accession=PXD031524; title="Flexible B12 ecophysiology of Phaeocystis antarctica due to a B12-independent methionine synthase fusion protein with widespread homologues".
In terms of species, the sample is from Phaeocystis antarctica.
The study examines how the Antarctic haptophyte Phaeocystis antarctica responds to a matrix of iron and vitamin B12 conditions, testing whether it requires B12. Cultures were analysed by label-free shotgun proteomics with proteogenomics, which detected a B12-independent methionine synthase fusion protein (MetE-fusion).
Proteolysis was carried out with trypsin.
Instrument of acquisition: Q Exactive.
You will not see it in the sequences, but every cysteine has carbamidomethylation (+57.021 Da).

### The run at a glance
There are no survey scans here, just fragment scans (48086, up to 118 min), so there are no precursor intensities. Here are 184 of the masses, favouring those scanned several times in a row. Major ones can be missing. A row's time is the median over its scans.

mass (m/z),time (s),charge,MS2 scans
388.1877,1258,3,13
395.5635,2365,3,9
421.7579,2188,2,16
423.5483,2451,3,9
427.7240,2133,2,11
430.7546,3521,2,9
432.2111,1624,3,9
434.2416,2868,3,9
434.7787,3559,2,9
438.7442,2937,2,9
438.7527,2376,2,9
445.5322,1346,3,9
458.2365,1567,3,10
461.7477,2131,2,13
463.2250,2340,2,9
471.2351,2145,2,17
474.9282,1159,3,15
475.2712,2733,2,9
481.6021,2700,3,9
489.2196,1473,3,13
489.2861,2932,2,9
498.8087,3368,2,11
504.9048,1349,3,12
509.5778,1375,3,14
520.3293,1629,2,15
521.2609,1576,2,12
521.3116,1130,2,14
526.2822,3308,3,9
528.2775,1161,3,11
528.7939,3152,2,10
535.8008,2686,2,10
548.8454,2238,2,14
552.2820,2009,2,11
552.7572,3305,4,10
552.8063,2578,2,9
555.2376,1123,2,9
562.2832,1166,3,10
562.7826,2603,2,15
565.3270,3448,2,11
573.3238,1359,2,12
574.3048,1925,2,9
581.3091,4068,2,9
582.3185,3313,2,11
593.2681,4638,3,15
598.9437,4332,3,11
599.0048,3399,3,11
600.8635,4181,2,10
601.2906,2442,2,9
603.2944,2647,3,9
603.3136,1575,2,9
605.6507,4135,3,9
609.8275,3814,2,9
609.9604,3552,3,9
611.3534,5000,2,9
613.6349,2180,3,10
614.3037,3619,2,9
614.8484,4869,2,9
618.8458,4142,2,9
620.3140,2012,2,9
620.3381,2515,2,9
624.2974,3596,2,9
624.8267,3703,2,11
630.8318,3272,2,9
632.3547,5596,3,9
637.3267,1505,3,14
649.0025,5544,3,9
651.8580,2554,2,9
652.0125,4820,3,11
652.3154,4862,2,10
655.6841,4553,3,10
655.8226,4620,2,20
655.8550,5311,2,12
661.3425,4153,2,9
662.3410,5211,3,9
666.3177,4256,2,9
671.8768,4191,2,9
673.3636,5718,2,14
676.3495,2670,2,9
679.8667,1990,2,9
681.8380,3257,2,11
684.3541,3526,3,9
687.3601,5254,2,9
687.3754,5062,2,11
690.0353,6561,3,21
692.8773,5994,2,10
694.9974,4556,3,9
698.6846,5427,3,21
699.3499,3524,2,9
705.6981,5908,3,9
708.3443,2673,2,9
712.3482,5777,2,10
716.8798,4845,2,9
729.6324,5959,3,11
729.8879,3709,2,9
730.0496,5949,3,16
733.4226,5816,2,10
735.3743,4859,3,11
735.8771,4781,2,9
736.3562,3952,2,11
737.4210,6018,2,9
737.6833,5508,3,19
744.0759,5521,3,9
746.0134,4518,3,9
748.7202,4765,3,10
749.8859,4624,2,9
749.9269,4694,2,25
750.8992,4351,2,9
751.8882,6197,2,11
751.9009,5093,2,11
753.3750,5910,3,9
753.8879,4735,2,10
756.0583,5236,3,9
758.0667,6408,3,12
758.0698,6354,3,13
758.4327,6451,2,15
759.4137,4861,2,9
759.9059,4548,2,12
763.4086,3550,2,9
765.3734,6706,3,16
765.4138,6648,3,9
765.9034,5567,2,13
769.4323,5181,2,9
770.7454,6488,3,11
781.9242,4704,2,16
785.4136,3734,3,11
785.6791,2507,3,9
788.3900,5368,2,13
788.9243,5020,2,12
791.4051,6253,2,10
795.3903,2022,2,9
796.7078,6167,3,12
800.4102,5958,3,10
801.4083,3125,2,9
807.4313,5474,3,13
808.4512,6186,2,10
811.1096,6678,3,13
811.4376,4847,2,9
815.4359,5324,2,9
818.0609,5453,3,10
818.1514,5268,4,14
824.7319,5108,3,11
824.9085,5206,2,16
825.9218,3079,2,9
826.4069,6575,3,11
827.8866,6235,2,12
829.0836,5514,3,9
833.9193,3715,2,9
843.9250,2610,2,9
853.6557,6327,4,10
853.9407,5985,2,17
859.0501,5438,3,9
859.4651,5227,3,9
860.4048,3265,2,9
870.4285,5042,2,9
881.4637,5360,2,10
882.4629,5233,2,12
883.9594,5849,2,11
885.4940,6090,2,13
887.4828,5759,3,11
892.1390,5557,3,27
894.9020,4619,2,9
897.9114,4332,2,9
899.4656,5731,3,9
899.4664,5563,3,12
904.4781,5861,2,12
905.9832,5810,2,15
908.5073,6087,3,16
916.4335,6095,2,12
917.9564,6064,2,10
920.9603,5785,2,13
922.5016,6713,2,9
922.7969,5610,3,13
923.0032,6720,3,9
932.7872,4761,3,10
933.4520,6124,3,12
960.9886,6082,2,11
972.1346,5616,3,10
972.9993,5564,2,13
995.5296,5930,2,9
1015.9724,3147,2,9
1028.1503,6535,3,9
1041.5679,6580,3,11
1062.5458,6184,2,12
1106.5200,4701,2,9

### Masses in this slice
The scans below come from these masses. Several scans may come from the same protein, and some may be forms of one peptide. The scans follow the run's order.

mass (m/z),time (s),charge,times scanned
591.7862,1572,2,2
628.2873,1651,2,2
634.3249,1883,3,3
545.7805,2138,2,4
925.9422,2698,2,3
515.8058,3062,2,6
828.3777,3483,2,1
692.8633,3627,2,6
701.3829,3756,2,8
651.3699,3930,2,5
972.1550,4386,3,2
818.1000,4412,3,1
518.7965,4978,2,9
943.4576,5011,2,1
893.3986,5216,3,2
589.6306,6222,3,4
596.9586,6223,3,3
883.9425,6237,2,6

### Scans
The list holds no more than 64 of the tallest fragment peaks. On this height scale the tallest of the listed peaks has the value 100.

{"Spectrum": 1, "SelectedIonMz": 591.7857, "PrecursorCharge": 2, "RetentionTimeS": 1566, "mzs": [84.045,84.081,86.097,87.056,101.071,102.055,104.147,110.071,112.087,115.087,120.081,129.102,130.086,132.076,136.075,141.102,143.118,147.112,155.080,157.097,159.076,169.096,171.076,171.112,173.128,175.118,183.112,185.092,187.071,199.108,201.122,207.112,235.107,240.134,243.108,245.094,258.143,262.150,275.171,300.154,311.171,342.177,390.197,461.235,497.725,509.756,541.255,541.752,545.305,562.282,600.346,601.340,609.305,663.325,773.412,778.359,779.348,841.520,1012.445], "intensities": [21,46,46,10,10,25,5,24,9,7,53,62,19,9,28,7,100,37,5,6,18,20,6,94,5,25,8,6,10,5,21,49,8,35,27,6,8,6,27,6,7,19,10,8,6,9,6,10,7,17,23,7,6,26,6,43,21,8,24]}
Candidates:
1. VASFDTTADGAK (99%)
Source protein: FAD-dependent oxidoreductase domain-containing protein 1 (PANT1444_LOCUS49, A0A7S0DV94)
Fragment matches: 143.118 [a2], 171.112 [b2], 129.102 [y1-H2O], 120.081 [immonium F], 207.112 [int. SF-CO], 84.081 [immonium K-NH3], 778.359 [y8], 147.112 [y1], 240.134 [b3-H2O], 275.171 [y3], 663.325 [y7], 1012.445 [y10], 201.122 [y2-NH3], 130.086 [y1-NH3], 159.076 [int. AS], 562.282 [y6], 390.197 [y4], 187.071 [int. AD], 235.107 [int. SF], 461.235 [y5], 258.143 [b3], 497.725 [y10-H2O(2+)]

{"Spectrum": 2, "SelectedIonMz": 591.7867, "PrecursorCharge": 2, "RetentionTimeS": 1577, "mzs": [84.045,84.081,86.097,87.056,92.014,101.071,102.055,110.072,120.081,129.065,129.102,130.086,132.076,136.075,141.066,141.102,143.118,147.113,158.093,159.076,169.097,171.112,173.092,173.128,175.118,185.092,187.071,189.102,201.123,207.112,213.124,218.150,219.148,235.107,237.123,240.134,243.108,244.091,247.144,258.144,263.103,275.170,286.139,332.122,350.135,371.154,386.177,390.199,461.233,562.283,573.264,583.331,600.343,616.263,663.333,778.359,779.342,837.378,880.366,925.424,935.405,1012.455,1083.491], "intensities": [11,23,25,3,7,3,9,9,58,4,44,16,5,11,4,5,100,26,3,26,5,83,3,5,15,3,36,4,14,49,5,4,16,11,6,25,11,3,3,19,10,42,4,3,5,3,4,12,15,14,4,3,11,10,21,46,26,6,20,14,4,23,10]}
The same precursor as scan 1 and at about the same time. Recurring here: that scan's y1, y3, y4, y5, y6, y7, y8 and y10.
Candidates:
1. VASFDTTADGAK (99%)
Source protein: FAD-dependent oxidoreductase domain-containing protein 1 (PANT1444_LOCUS49, A0A7S0DV94)
Fragment matches: 143.118 [a2], 171.112 [b2], 120.081 [immonium F], 207.112 [int. SF-CO], 778.359 [y8], 129.102 [y1-H2O], 275.170 [y3], 187.071 [int. AD], 147.113 [y1], 159.076 [int. AS], 240.134 [b3-H2O], 84.081 [immonium K-NH3], 1012.455 [y10], 663.333 [y7], 258.144 [b3], 130.086 [y1-NH3], 461.233 [y5], 201.123 [y2-NH3], 925.424 [y9], 562.283 [y6], 390.199 [y4], 235.107 [int. SF], 263.103 [int. FD], 1083.491 [y11], 350.135 [int. SFD], 141.066 [int. AS-H2O], 129.065 [int. GA], 218.150 [y2], 332.122 [int. SFD-H2O], 244.091 [int. ADG], 101.071 [int. GA-CO], 173.092 [int. TA]

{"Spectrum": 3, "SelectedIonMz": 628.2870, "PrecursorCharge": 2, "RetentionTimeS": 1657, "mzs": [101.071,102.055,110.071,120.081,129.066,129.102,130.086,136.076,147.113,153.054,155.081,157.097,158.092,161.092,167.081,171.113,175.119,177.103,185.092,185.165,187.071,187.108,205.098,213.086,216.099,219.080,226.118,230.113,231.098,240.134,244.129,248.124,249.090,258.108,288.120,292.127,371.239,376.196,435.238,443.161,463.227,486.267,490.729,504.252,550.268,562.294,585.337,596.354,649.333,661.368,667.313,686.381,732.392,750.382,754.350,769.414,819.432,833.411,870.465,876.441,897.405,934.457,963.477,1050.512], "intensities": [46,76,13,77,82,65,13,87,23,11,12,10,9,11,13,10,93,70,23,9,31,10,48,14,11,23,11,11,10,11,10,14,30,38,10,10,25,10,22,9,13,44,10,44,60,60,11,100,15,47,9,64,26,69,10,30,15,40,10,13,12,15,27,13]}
Candidates:
1. AGETM[+15.9949]TVDLM[+15.9949]R (99%)
Source protein: ATP-grasp domain-containing protein (PANT1444_LOCUS1852, A0A7S0H792)
Fragment matches: 175.119 [y1], 129.066 [b2], 102.055 [immonium E], 750.382 [y6], 686.381 [y6-CH4SO], 550.268 [y4], 101.071 [a2], 486.267 [y4-CH4SO], 258.108 [b3], 371.239 [y3-CH4SO], 435.238 [y3], 649.333 [y5], 230.113 [a3], 585.337 [y5-CH4SO], 490.729 [y8-H2O(2+)], 288.120 [int. GET], 158.092 [y1-NH3]

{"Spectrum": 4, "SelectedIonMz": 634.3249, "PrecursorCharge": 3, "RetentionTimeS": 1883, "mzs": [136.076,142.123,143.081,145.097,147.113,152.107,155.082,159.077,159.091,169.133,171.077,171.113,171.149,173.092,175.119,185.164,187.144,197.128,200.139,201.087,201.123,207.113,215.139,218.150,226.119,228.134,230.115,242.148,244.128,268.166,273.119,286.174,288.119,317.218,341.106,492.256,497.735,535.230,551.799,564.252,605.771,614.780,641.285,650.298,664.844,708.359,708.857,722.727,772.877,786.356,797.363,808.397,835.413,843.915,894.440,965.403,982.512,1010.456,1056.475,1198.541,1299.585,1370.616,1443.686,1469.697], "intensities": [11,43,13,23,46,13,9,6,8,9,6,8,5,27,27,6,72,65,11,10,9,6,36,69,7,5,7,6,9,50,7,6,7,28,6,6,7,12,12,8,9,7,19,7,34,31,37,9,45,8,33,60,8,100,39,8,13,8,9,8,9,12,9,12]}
Candidates:
1. LTAAESPEDREAAATAVAK (99%)
Source protein: ABC transporter domain-containing protein (PANT1444_LOCUS2853, A0A7S0E382)
Fragment matches: 843.915 [y17(2+)], 187.144 [a2], 218.150 [y2], 197.128 [b2-H2O], 808.397 [y16(2+)], 268.166 [b3-H2O], 147.113 [y1], 772.877 [y15(2+)], 894.440 [y18(2+)], 708.857 [y14(2+) M+1], 215.139 [b2], 664.844 [y13(2+)], 708.359 [y14(2+)], 317.218 [y3], 173.092 [int. TA], 145.097 [int. TA-CO], 143.081 [int. AA], 551.799 [y11(2+)], 200.139 [y2-H2O], 201.087 [int. AE], 201.123 [y2-NH3], 244.128 [int. TAA], 155.082 [int. TA-H2O], 171.113 [int. AV], 226.119 [int. TAA-H2O], 288.119 [int. AES], 242.148 [int. AVA], 286.174 [b3]

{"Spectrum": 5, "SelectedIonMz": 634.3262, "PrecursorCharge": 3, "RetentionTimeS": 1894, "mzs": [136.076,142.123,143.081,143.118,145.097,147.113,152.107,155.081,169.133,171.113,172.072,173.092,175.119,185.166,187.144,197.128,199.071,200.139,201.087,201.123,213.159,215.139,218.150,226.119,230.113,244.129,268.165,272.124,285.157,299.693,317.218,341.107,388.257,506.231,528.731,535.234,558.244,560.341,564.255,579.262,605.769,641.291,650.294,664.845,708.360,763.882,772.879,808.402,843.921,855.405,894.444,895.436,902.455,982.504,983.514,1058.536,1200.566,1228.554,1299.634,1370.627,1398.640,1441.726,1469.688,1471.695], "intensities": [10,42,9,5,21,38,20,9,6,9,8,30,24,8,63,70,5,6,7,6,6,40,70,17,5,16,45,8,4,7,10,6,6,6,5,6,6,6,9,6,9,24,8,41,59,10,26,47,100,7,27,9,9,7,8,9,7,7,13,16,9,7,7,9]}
Same precursor as scan 4 and at about the same time. Shared peaks include scan 4's y2, y3, y13(2+), y14(2+), y15(2+), y16(2+), y17(2+) and y18(2+).
Candidates:
1. LTAAESPEDREAAATAVAK (99%)
Source protein: ABC transporter domain-containing protein (PANT1444_LOCUS2853, A0A7S0E382)
Fragment matches: 843.921 [y17(2+)], 197.128 [b2-H2O], 218.150 [y2], 187.144 [a2], 708.360 [y14(2+)], 808.402 [y16(2+)], 268.165 [b3-H2O], 664.845 [y13(2+)], 215.139 [b2], 147.113 [y1], 173.092 [int. TA], 894.444 [y18(2+)], 772.879 [y15(2+)], 145.097 [int. TA-CO], 226.119 [int. TAA-H2O], 244.129 [int. TAA], 317.218 [y3], 763.882 [y15-H2O(2+)], 143.081 [int. AA], 155.081 [int. TA-H2O], 171.113 [int. AV], 272.124 [int. AAE], 201.087 [int. AE], 200.139 [y2-H2O], 201.123 [y2-NH3], 388.257 [y4], 560.341 [y6], 143.118 [int. AV-CO]

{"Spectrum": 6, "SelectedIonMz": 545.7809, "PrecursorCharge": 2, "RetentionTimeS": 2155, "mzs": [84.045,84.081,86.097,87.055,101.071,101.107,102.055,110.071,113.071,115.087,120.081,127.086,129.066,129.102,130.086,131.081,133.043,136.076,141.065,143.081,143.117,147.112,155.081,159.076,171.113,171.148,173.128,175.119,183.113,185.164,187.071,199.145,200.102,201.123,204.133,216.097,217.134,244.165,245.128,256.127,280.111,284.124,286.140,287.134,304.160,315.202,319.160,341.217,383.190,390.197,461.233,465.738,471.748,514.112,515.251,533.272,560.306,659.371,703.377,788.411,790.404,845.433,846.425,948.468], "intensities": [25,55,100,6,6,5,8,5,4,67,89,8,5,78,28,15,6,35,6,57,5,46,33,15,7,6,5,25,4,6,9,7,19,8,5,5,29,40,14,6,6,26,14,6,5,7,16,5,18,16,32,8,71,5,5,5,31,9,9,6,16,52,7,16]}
Candidates:
1. AAGTSGLW[+31.9898]APK (90%)
Source protein: Uncharacterized protein (PANT1444_LOCUS8826, A0A7S0HJ62)
Fragment matches: 86.097 [immonium L/I], 129.102 [y1-H2O], 115.087 [a2], 143.081 [b2], 84.081 [immonium K-NH3], 147.112 [y1], 244.165 [y2], 130.086 [y1-NH3], 200.102 [b3], 790.404 [y7], 948.468 [y9], 703.377 [y6], 465.738 [y9-H2O(2+)], 315.202 [y3], 533.272 [y4], 101.107 [immonium K]
Further peaks fit a co-eluting peptide: FPGEVVAAGDK (2+), giving 245.128 [b2], 319.160 [y3], 390.197 [y4], 461.233 [y5], 560.306 [y6], 659.371 [y7], 788.411 [y8], 845.433 [y9]

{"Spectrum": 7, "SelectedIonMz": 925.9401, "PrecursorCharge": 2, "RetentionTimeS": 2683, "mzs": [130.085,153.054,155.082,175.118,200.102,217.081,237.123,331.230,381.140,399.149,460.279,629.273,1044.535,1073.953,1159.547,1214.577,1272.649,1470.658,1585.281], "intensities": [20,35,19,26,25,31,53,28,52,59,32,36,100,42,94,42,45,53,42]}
Candidates:
1. QADTYIDGQGNEVEIAK (90%)
Source protein: ABC transporter domain-containing protein (PANT1444_LOCUS2853, A0A7S0E382)
Fragment matches: 1044.535 [y10], 1159.547 [y11], 399.149 [b4-NH3], 1272.649 [y12], 460.279 [y4], 217.081 [int. DT], 331.230 [y3], 200.102 [b2], 130.085 [y1-NH3]

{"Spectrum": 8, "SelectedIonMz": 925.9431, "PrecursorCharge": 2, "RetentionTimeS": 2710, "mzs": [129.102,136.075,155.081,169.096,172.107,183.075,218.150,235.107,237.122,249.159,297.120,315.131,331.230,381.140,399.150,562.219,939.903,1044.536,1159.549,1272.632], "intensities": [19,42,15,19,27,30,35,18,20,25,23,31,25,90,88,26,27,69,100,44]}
Same precursor as scan 7 and at about the same time. Recurring here: that scan's y3, y10, y11 and y12.
Candidates:
1. QADTYIDGQGNEVEIAK (90%)
Source protein: ABC transporter domain-containing protein (PANT1444_LOCUS2853, A0A7S0E382)
Fragment matches: 1159.549 [y11], 399.150 [b4-NH3], 1044.536 [y10], 1272.632 [y12], 136.075 [immonium Y], 218.150 [y2], 315.131 [b3], 183.075 [b2-NH3], 172.107 [a2], 562.219 [b5-NH3], 331.230 [y3], 297.120 [b3-H2O], 129.102 [y1-H2O]

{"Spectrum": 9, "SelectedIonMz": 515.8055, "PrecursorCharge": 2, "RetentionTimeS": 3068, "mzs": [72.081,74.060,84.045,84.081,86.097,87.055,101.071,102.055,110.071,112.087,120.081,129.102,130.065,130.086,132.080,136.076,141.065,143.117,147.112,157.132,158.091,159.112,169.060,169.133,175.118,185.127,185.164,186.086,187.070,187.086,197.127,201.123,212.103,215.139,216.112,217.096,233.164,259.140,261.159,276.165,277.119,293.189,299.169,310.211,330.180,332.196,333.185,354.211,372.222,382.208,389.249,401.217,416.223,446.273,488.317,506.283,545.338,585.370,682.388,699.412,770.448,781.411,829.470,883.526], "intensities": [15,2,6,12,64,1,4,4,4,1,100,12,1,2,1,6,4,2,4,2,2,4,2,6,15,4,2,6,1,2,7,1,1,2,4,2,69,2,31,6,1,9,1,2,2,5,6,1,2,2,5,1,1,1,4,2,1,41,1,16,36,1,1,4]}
Candidates:
1. FLANPVITR (99%)
Source protein: ATP synthase CF1 delta subunit (atpD, G9FIC3)
Fragment matches: 120.081 [immonium F], 233.164 [a2], 86.097 [immonium L/I], 585.370 [y5], 770.448 [y7], 261.159 [b2], 699.412 [y6], 72.081 [immonium V], 175.118 [y1], 293.189 [y5(2+)], 197.127 [int. PV], 186.086 [int. AN], 276.165 [y2], 169.133 [int. PV-CO], 389.249 [y3], 332.196 [b3], 185.127 [int. LA], 488.317 [y4], 883.526 [y8], 310.211 [int. PVI], 158.091 [y1-NH3], 157.132 [int. LA-CO], 382.208 [int. ANPV], 215.139 [int. IT], 259.140 [y2-NH3], 372.222 [y3-NH3], 74.060 [immonium T], 87.055 [immonium N], 299.169 [int. LAN], 682.388 [y6-NH3], 112.087 [immonium R-NH3], 212.103 [int. NP]

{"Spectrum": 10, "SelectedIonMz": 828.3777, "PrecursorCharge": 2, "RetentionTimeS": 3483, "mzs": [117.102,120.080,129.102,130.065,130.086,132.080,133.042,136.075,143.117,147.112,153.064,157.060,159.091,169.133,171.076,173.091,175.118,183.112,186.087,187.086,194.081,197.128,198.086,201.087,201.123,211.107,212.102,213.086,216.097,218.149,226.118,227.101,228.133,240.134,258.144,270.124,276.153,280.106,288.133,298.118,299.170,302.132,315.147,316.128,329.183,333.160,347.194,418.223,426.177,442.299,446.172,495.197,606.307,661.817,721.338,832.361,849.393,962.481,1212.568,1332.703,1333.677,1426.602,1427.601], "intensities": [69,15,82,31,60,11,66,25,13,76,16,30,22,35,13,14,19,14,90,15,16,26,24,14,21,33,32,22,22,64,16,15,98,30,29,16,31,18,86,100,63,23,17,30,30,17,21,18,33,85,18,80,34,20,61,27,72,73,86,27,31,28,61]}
Candidates:
1. EWQSYLQDSTAEAK (99%)
Source protein: FAD-dependent oxidoreductase domain-containing protein 1 (PANT1444_LOCUS49, A0A7S0DV94)
Fragment matches: 298.118 [b2-H2O], 288.133 [a2], 1212.568 [y11], 129.102 [y1-H2O], 147.112 [y1], 962.481 [y9], 849.393 [y8], 218.149 [y2], 721.338 [y7], 130.086 [y1-NH3], 606.307 [y6], 426.177 [b3-H2O], 316.128 [b2], 329.183 [y3-H2O], 832.361 [y8-NH3], 136.075 [immonium Y], 198.086 [int. QS-H2O], 302.132 [int. TAE], 216.097 [int. QS], 159.091 [immonium W], 347.194 [y3], 201.123 [y2-NH3], 661.817 [y12-H2O(2+)], 418.223 [y4], 173.091 [int. TA], 201.087 [int. AE]

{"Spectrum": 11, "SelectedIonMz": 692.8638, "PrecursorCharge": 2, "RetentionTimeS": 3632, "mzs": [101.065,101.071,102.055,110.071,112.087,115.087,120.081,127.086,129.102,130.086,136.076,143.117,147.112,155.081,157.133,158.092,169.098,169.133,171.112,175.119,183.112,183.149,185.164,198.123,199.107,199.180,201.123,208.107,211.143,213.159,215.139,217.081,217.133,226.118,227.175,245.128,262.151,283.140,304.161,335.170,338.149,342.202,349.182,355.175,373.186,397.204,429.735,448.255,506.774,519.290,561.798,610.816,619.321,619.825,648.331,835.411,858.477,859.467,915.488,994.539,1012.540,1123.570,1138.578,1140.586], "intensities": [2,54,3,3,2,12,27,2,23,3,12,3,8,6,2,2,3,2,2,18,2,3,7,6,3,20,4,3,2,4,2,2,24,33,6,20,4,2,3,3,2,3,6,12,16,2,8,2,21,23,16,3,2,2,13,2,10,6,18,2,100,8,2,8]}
Candidates:
1. FPQPGPLEGISSR (99%)
Source protein: ABC transporter domain-containing protein (PANT1444_LOCUS2853, A0A7S0E382)
Fragment matches: 1012.540 [y10], 101.071 [immonium Q], 226.118 [int. PQ], 120.081 [immonium F], 217.133 [a2], 519.290 [y5], 506.774 [y10(2+)], 245.128 [b2], 915.488 [y9], 175.119 [y1], 373.186 [b3], 561.798 [y11-H2O(2+)], 648.331 [y6], 355.175 [b3-H2O], 858.477 [y8], 429.735 [y8(2+)], 1140.586 [y11], 1123.570 [b11], 198.123 [int. PQ-CO], 155.081 [int. PG], 349.182 [y3], 201.123 [int. IS], 262.151 [y2], 183.149 [int. PL-CO], 102.055 [immonium E], 143.117 [int. GI-CO], 610.816 [y12-NH3(2+)], 211.143 [int. PL], 158.092 [y1-NH3], 183.112 [int. IS-H2O], 171.112 [int. GI], 619.825 [y12(2+) M+1], 994.539 [y10-H2O], 127.086 [int. PG-CO], 619.321 [y12(2+)], 397.204 [int. GPLE], 112.087 [immonium R-NH3], 283.140 [int. QPG]

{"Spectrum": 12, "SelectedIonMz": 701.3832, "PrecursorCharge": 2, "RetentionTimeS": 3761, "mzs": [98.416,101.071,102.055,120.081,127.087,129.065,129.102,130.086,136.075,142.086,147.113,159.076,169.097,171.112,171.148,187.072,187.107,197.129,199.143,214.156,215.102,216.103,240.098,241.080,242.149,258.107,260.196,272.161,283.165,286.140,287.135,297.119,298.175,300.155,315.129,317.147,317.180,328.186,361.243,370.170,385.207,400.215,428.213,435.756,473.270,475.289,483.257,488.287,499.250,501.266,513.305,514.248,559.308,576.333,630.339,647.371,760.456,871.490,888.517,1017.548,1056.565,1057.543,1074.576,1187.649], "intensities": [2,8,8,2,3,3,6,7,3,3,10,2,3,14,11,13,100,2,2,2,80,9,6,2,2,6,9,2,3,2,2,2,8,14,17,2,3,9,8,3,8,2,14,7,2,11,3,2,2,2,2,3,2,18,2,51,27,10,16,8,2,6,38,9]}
Candidates:
1. DVLGEQIATNTLK (99%)
Source protein: ATP synthase CF1 delta subunit (atpD, G9FIC3)
Fragment matches: 187.107 [a2], 215.102 [b2], 647.371 [y6], 1074.576 [y10], 760.456 [y7], 576.333 [y5], 315.129 [int. GEQ], 888.517 [y8], 428.213 [int. LGEQ], 300.155 [int. LGE], 171.112 [int. LG], 187.072 [int. GE], 475.289 [y4], 147.113 [y1], 871.490 [y8-NH3], 328.186 [b3], 260.196 [y2], 1187.649 [y11], 385.207 [b4], 1017.548 [y9], 102.055 [immonium E], 101.071 [immonium Q], 361.243 [y3], 130.086 [y1-NH3], 435.756 [y8-H2O(2+)], 1057.543 [y10-NH3], 258.107 [int. EQ], 240.098 [int. EQ-H2O], 129.102 [y1-H2O], 514.248 [b5], 1056.565 [y10-H2O], 159.076 [int. GE-CO], 630.339 [y6-NH3], 297.119 [int. GEQ-H2O], 214.156 [int. QI-CO], 317.147 [int. TNT], 559.308 [y5-NH3], 287.135 [int. ATN], 242.149 [int. QI], 400.215 [int. IATN]

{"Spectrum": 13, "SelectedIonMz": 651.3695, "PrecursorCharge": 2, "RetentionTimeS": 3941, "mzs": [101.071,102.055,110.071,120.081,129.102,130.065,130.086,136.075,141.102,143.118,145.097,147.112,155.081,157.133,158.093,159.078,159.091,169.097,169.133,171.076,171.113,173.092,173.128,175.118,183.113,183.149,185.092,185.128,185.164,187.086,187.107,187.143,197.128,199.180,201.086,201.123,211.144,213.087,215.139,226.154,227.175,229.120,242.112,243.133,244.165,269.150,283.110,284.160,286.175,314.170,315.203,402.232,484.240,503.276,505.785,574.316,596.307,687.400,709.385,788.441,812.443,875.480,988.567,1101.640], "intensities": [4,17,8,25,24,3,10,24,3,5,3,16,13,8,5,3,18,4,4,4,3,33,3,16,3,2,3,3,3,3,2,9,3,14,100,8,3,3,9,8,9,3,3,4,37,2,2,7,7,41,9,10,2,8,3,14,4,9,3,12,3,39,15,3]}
Candidates:
1. AELLSTLATSAPK (99%)
Source protein: ABC transporter domain-containing protein (PANT1444_LOCUS2853, A0A7S0E382)
Fragment matches: 201.086 [b2], 314.170 [b3], 875.480 [y9], 244.165 [y2], 173.092 [a2], 129.102 [y1-H2O], 102.055 [immonium E], 147.112 [y1], 988.567 [y10], 574.316 [y6], 199.180 [int. LL-CO], 788.441 [y8], 402.232 [y4], 130.086 [y1-NH3], 315.203 [y3], 227.175 [int. LL], 187.143 [int. TL-CO], 687.400 [y7], 215.139 [int. TL], 201.123 [int. LS], 157.133 [int. LA-CO], 226.154 [y2-H2O], 503.276 [y5], 286.175 [a3], 243.133 [int. EL], 169.097 [int. AP], 197.128 [int. TL-H2O], 173.128 [int. LS-CO], 185.128 [int. LA], 183.113 [int. LS-H2O], 159.078 [int. SA], 1101.640 [y11], 141.102 [int. AP-CO]

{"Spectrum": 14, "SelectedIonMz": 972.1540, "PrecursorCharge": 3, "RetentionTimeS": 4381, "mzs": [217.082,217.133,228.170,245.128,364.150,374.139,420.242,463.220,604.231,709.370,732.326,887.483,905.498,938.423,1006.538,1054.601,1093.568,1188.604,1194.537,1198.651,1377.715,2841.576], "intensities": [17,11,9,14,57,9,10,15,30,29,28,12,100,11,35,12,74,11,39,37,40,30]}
Candidates:
1. SEFVKPYNNDPFVGNLSTPVTTSTATK (90%)
Source protein: Photosystem I reaction center subunit XI (psaL, G9FI92)
Fragment matches: 905.498 [y9], 1093.568 [y11], 364.150 [b3], 1377.715 [y14], 1194.537 [b10], 1006.538 [y10], 604.231 [int. PYNND], 709.370 [y7], 217.082 [b2], 463.220 [b4], 245.128 [int. PF], 887.483 [y9-H2O], 217.133 [int. PF-CO], 420.242 [y4], 228.170 [int. VK]

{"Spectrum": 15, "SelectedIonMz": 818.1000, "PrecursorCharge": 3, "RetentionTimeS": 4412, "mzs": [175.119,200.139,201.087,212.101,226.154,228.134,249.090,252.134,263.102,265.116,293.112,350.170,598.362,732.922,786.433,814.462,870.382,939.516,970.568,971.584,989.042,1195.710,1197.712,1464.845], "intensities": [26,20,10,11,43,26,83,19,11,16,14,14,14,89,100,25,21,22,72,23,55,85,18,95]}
Candidates:
1. M[+15.9949]TNITFTYPTAPKPQLTGVTVR (90%)
Source protein: ABC transporter domain-containing protein (PANT1444_LOCUS2853, A0A7S0E382)
Fragment matches: 1464.845 [y14], 732.922 [y14(2+)], 1195.710 [y11], 249.090 [b2], 970.568 [y9], 989.042 [y18(2+)], 226.154 [int. PK], 175.119 [y1], 228.134 [int. NI], 814.462 [y15(2+)], 200.139 [int. NI-CO], 265.116 [int. TY], 598.362 [y11(2+)], 350.170 [int. TFT]

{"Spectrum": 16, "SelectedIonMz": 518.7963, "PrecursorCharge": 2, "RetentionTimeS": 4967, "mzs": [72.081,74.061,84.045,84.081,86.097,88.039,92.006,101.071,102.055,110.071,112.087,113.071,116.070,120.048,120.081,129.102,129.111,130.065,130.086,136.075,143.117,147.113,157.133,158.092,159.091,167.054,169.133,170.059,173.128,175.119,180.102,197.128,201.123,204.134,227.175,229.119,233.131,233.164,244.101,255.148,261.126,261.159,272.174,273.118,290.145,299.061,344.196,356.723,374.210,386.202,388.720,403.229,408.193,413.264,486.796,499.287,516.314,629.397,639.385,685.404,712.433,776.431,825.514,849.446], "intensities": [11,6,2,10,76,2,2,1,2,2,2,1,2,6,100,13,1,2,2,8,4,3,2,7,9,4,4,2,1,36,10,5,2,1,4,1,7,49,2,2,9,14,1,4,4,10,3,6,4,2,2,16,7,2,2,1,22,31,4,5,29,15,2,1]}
Candidates:
1. FLM[+15.9949]LLIDR (99%)
Source protein: ATP synthase CF1 delta subunit (atpD, G9FIC3)
Fragment matches: 120.081 [immonium F], 86.097 [immonium L/I], 233.164 [a2], 175.119 [y1], 629.397 [y5], 712.433 [y6-CH4SO], 516.314 [y4], 403.229 [y3], 776.431 [y6], 261.159 [b2], 261.126 [int. LM[+15.9949]], 158.092 [y1-NH3], 233.131 [int. LM[+15.9949]-CO], 408.193 [b3], 356.723 [y6-CH4SO(2+)], 227.175 [int. LL], 290.145 [y2], 273.118 [y2-NH3], 374.210 [int. LM[+15.9949]L], 344.196 [b3-CH4SO], 386.202 [y3-NH3], 825.514 [y7-CH4SO], 486.796 [precursor-CH4SO(2+)], 112.087 [immonium R-NH3], 388.720 [y6(2+)], 201.123 [int. ID-CO], 88.039 [immonium D], 499.287 [y4-NH3], 229.119 [int. ID]

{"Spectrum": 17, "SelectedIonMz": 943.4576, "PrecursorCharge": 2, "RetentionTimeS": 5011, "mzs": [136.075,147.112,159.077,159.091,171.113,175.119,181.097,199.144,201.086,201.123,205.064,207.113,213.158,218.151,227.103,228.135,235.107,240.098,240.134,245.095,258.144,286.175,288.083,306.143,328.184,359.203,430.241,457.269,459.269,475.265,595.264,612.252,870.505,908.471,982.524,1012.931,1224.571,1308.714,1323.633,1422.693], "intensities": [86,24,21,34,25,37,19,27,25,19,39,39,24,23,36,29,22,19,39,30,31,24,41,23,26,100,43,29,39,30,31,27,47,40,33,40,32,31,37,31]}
Candidates:
1. GISFASVNSDGVYNAWAK (90%)
Source protein: Uncharacterized protein (PANT1444_LOCUS8826, A0A7S0HJ62)
Fragment matches: 136.075 [immonium Y], 908.471 [y8], 240.134 [b3-H2O], 1323.633 [y12], 159.091 [immonium W], 1224.571 [y11], 258.144 [b3], 475.265 [y4], 171.113 [b2], 147.112 [y1], 218.151 [y2], 306.143 [int. SFA], 201.123 [y2-NH3]

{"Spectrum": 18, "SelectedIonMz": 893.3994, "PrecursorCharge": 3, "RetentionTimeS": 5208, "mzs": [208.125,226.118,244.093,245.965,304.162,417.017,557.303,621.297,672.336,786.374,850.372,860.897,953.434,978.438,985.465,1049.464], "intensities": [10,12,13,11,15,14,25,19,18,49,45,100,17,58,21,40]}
Candidates:
1. FTETGALWM[+15.9949]LGYDQAQNDAM[+15.9949]VER (60%)
Source protein: FAD-dependent oxidoreductase domain-containing protein 1 (PANT1444_LOCUS49, A0A7S0DV94), if the peptide is right
Fragment matches: 978.438 [y8], 786.374 [y7-CH4SO], 850.372 [y7], 1049.464 [y9], 557.303 [y5-CH4SO], 985.465 [y9-CH4SO], 621.297 [y5], 304.162 [y2]

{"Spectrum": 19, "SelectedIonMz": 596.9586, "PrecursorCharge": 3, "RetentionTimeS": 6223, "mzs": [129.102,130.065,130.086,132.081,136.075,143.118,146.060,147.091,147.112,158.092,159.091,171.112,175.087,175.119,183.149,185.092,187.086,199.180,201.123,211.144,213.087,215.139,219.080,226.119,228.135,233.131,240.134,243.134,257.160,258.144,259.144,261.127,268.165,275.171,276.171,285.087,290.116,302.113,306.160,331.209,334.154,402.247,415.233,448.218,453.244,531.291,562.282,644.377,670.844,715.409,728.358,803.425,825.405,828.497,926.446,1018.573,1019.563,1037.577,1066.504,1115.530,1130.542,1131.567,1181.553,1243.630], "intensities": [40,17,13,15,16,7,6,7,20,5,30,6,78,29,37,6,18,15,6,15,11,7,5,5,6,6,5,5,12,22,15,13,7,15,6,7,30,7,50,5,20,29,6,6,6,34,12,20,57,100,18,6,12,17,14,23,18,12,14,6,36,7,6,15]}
Candidates:
1. FWDPLGFTGALSAEQK plus a sodium ion in place of a proton (+21.982 Da), site not determined (90%)
Source protein: Uncharacterized protein (PANT1444_LOCUS8826, A0A7S0HJ62)
Fragment matches: 670.844 [y13(2+)], 306.160 [a2], 129.102 [y1-H2O], 1130.542 [y11], 159.091 [immonium W], 258.144 [y2-NH3], 147.112 [y1], 334.154 [b2], 728.358 [y14(2+)], 1243.630 [y12], 275.171 [y2], 926.446 [y9], 130.086 [y1-NH3], 257.160 [y2-H2O], 825.405 [y8], 268.165 [int. PLG], 415.233 [int. PLGF]

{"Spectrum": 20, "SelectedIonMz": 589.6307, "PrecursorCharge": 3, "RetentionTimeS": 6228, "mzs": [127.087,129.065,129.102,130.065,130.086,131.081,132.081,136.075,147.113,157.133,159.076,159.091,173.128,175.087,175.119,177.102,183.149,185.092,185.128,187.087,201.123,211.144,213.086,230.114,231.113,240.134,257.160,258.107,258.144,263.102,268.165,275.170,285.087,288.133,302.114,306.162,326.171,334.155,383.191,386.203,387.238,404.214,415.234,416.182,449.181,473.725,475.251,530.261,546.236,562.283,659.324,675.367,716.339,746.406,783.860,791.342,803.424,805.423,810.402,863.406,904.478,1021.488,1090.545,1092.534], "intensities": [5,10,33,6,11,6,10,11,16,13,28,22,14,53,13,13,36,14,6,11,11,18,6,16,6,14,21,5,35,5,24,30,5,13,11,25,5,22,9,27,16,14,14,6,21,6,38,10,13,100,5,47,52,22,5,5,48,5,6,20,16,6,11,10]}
Relative to scan 19, the neutral mass is about 21.98 Da lighter. Recurring here: that scan's b2, y1 and y2. Moved by the same mass: that scan's y8 to 803.424, y9 to 904.478.
Candidates:
1. FWDPLGFTGALSAEQK (99%)
Source protein: Uncharacterized protein (PANT1444_LOCUS8826, A0A7S0HJ62)
Fragment matches: 562.283 [y5], 716.339 [b6], 803.424 [y8], 675.367 [y6], 475.251 [y4], 183.149 [int. PL-CO], 258.144 [y2-NH3], 129.102 [y1-H2O], 275.170 [y2], 159.076 [int. TG], 386.203 [y3-H2O], 306.162 [a2], 268.165 [int. PLG], 746.406 [y7], 159.091 [immonium W], 334.155 [b2], 257.160 [y2-H2O], 449.181 [b3], 863.406 [b7], 211.144 [int. PL], 904.478 [y9], 147.113 [y1], 230.114 [int. TGA], 173.128 [int. LS-CO], 404.214 [y3], 185.092 [int. DP-CO], 415.234 [int. PLGF], 546.236 [b4], 157.133 [int. AL-CO], 302.114 [int. WD], 201.123 [int. LS], 130.086 [y1-NH3], 1090.545 [y11-H2O], 129.065 [int. GA], 383.191 [int. DPLG], 131.081 [int. TG-CO], 185.128 [int. AL], 1021.488 [b9], 213.086 [int. DP], 810.402 [y15(2+)], 659.324 [b5], 258.107 [int. EQ], 326.171 [int. DPL]

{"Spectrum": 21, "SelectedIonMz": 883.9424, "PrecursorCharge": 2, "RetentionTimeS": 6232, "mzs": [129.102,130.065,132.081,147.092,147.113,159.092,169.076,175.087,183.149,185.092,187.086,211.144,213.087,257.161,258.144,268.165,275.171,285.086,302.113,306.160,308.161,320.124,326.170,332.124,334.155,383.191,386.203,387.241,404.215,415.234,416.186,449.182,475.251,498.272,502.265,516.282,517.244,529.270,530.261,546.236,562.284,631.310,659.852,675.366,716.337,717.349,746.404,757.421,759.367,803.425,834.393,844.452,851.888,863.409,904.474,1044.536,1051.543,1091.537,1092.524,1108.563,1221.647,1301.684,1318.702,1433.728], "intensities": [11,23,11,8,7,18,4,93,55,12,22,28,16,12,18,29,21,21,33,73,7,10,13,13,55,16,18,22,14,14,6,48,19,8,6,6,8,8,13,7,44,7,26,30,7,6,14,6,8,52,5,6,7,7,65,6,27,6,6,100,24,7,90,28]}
The same neutral mass as scan 20, at another charge and at about the same time. Shared peaks include scan 20's y2, y3, y4, y5, y6, y7, y8 and y9.
Candidates:
1. FWDPLGFTGALSAEQK (99%)
Source protein: Uncharacterized protein (PANT1444_LOCUS8826, A0A7S0HJ62)
Fragment matches: 1108.563 [y11], 1318.702 [y13], 306.160 [a2], 904.474 [y9], 334.155 [b2], 183.149 [int. PL-CO], 803.425 [y8], 449.182 [b3], 562.284 [y5], 302.113 [int. WD], 675.366 [y6], 268.165 [int. PLG], 211.144 [int. PL], 1433.728 [y14], 1051.543 [y10], 659.852 [y13(2+)], 1221.647 [y12], 275.171 [y2], 475.251 [y4], 258.144 [y2-NH3], 386.203 [y3-H2O], 159.092 [immonium W], 213.087 [int. DP], 383.191 [int. DPLG], 415.234 [int. PLGF], 404.215 [y3], 746.404 [y7], 326.170 [int. DPL], 185.092 [int. DP-CO], 257.161 [y2-H2O], 129.102 [y1-H2O], 147.113 [y1], 863.409 [b7], 546.236 [b4], 1301.684 [y13-NH3], 716.337 [b6], 516.282 [int. PLGFT], 1091.537 [y11-NH3], 1092.524 [b10]

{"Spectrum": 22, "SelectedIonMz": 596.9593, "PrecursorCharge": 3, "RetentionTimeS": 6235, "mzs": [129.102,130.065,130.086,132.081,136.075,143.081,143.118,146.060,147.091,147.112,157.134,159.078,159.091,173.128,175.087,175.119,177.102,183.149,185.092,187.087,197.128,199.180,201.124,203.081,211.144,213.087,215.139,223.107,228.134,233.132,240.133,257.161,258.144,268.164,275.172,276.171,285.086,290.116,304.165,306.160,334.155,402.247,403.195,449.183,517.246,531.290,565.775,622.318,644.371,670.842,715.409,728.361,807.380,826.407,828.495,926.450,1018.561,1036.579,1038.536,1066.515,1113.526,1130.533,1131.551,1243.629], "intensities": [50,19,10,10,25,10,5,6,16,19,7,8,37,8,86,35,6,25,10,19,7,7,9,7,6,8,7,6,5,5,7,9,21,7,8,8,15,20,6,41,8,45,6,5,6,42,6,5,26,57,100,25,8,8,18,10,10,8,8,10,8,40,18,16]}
Candidates:
1. FWDPLGFTGALSAEQK, carrying a sodium ion in place of a proton (+21.982 Da) at an undetermined site (40%)
Source protein: Uncharacterized protein (PANT1444_LOCUS8826, A0A7S0HJ62), if the peptide is right
Fragment matches: 670.842 [y13(2+)], 129.102 [y1-H2O], 306.160 [a2], 1130.533 [y11], 159.091 [immonium W], 728.361 [y14(2+)], 258.144 [y2-NH3], 147.112 [y1], 1243.629 [y12], 130.086 [y1-NH3], 926.450 [y9], 257.161 [y2-H2O], 1113.526 [y11-NH3], 275.172 [y2], 334.155 [b2], 268.164 [int. PLG], 565.775 [y11(2+)], 622.318 [y12(2+)], 449.183 [b3]

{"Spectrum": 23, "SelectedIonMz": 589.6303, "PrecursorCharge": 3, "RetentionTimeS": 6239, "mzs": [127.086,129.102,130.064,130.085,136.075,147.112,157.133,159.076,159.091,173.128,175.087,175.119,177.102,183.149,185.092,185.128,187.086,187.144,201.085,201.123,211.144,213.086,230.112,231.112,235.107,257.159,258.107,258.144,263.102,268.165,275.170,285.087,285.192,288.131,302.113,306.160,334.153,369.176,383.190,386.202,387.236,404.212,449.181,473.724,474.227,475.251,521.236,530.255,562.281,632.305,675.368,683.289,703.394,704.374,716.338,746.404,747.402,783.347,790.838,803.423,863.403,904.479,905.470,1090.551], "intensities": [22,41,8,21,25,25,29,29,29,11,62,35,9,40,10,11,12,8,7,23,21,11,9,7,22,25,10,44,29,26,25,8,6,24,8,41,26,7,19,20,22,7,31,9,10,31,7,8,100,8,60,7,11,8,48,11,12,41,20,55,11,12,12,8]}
The same neutral mass as scan 21, in a different charge state and at about the same time. Recurring here: scan 21's y2, y3, y4, y5, y6, y7, y8 and y9.
Candidates:
1. FWDPLGFTGALSAEQK (99%)
Source protein: Uncharacterized protein (PANT1444_LOCUS8826, A0A7S0HJ62)
Fragment matches: 562.281 [y5], 675.368 [y6], 803.423 [y8], 716.338 [b6], 258.144 [y2-NH3], 129.102 [y1-H2O], 306.160 [a2], 183.149 [int. PL-CO], 449.181 [b3], 475.251 [y4], 159.076 [int. TG], 159.091 [immonium W], 157.133 [int. AL-CO], 334.153 [b2], 268.165 [int. PLG], 275.170 [y2], 147.112 [y1], 257.159 [y2-H2O], 201.123 [int. LS], 130.085 [y1-NH3], 211.144 [int. PL], 386.202 [y3-H2O], 383.190 [int. DPLG], 904.479 [y9], 863.403 [b7], 185.128 [int. AL], 213.086 [int. DP], 746.404 [y7], 173.128 [int. LS-CO], 258.107 [int. EQ], 185.092 [int. DP-CO], 230.112 [int. TGA], 1090.551 [y11-H2O], 302.113 [int. WD], 404.212 [y3], 201.085 [int. AE]

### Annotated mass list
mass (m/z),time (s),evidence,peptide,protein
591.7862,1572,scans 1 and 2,VASFDTTADGAK,FAD-dependent oxidoreductase domain-containing protein 1 (A0A7S0DV94)
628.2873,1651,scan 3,AGETM[+15.9949]TVDLM[+15.9949]R,ATP-grasp domain-containing protein (A0A7S0H792)
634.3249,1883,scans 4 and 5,LTAAESPEDREAAATAVAK,ABC transporter domain-containing protein (A0A7S0E382)
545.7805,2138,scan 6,AAGTSGLW[+31.9898]APK,Uncharacterized protein (A0A7S0HJ62)
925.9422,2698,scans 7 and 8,QADTYIDGQGNEVEIAK,ABC transporter domain-containing protein (A0A7S0E382)
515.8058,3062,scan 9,FLANPVITR,atpD
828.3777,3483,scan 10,EWQSYLQDSTAEAK,FAD-dependent oxidoreductase domain-containing protein 1 (A0A7S0DV94)
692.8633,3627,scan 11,FPQPGPLEGISSR,ABC transporter domain-containing protein (A0A7S0E382)
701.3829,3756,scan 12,DVLGEQIATNTLK,atpD
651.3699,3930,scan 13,AELLSTLATSAPK,ABC transporter domain-containing protein (A0A7S0E382)
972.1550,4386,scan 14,SEFVKPYNNDPFVGNLSTPVTTSTATK,psaL
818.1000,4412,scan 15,M[+15.9949]TNITFTYPTAPKPQLTGVTVR,ABC transporter domain-containing protein (A0A7S0E382)
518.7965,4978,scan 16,FLM[+15.9949]LLIDR,atpD
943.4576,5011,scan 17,GISFASVNSDGVYNAWAK,Uncharacterized protein (A0A7S0HJ62)
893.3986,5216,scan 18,FTETGALWM[+15.9949]LGYDQAQNDAM[+15.9949]VER (uncertain),"FAD-dependent oxidoreductase domain-containing protein 1 (A0A7S0DV94), if the peptide is right"
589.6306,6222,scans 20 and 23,FWDPLGFTGALSAEQK,Uncharacterized protein (A0A7S0HJ62)
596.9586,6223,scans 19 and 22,"FWDPLGFTGALSAEQK and a sodium ion in place of a proton (+21.982 Da), position not fixed by the fragments",Uncharacterized protein (A0A7S0HJ62)
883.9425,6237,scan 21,FWDPLGFTGALSAEQK,Uncharacterized protein (A0A7S0HJ62)

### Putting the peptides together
- Scans 1, 2 and 10: 2 peptides of FAD-dependent oxidoreductase domain-containing protein 1 (PANT1444_LOCUS49, A0A7S0DV94). These scans cover residues 104-117 and 222-233 of its 447 residues. Scan 18 may belong here too.
- Scans 4, 5, 7, 8, 11, 13 and 15: 5 peptides of ABC transporter domain-containing protein (PANT1444_LOCUS2853, A0A7S0E382). These scans cover residues 26-44, 155-167, 662-674, 681-702 and 1006-1022 of its 1064 residues.
- Scans 6, 17, 19, 20, 21 and 23: 3 peptides of Uncharacterized protein (PANT1444_LOCUS8826, A0A7S0HJ62). These scans cover residues 84-101, 145-155 and 158-173 of its 187 residues. Scan 22 may belong here too.
- Scans 9, 12 and 16: 3 peptides of ATP synthase CF1 delta subunit (atpD, G9FIC3). These scans cover residues 49-57 and 66-86 of its 183 residues.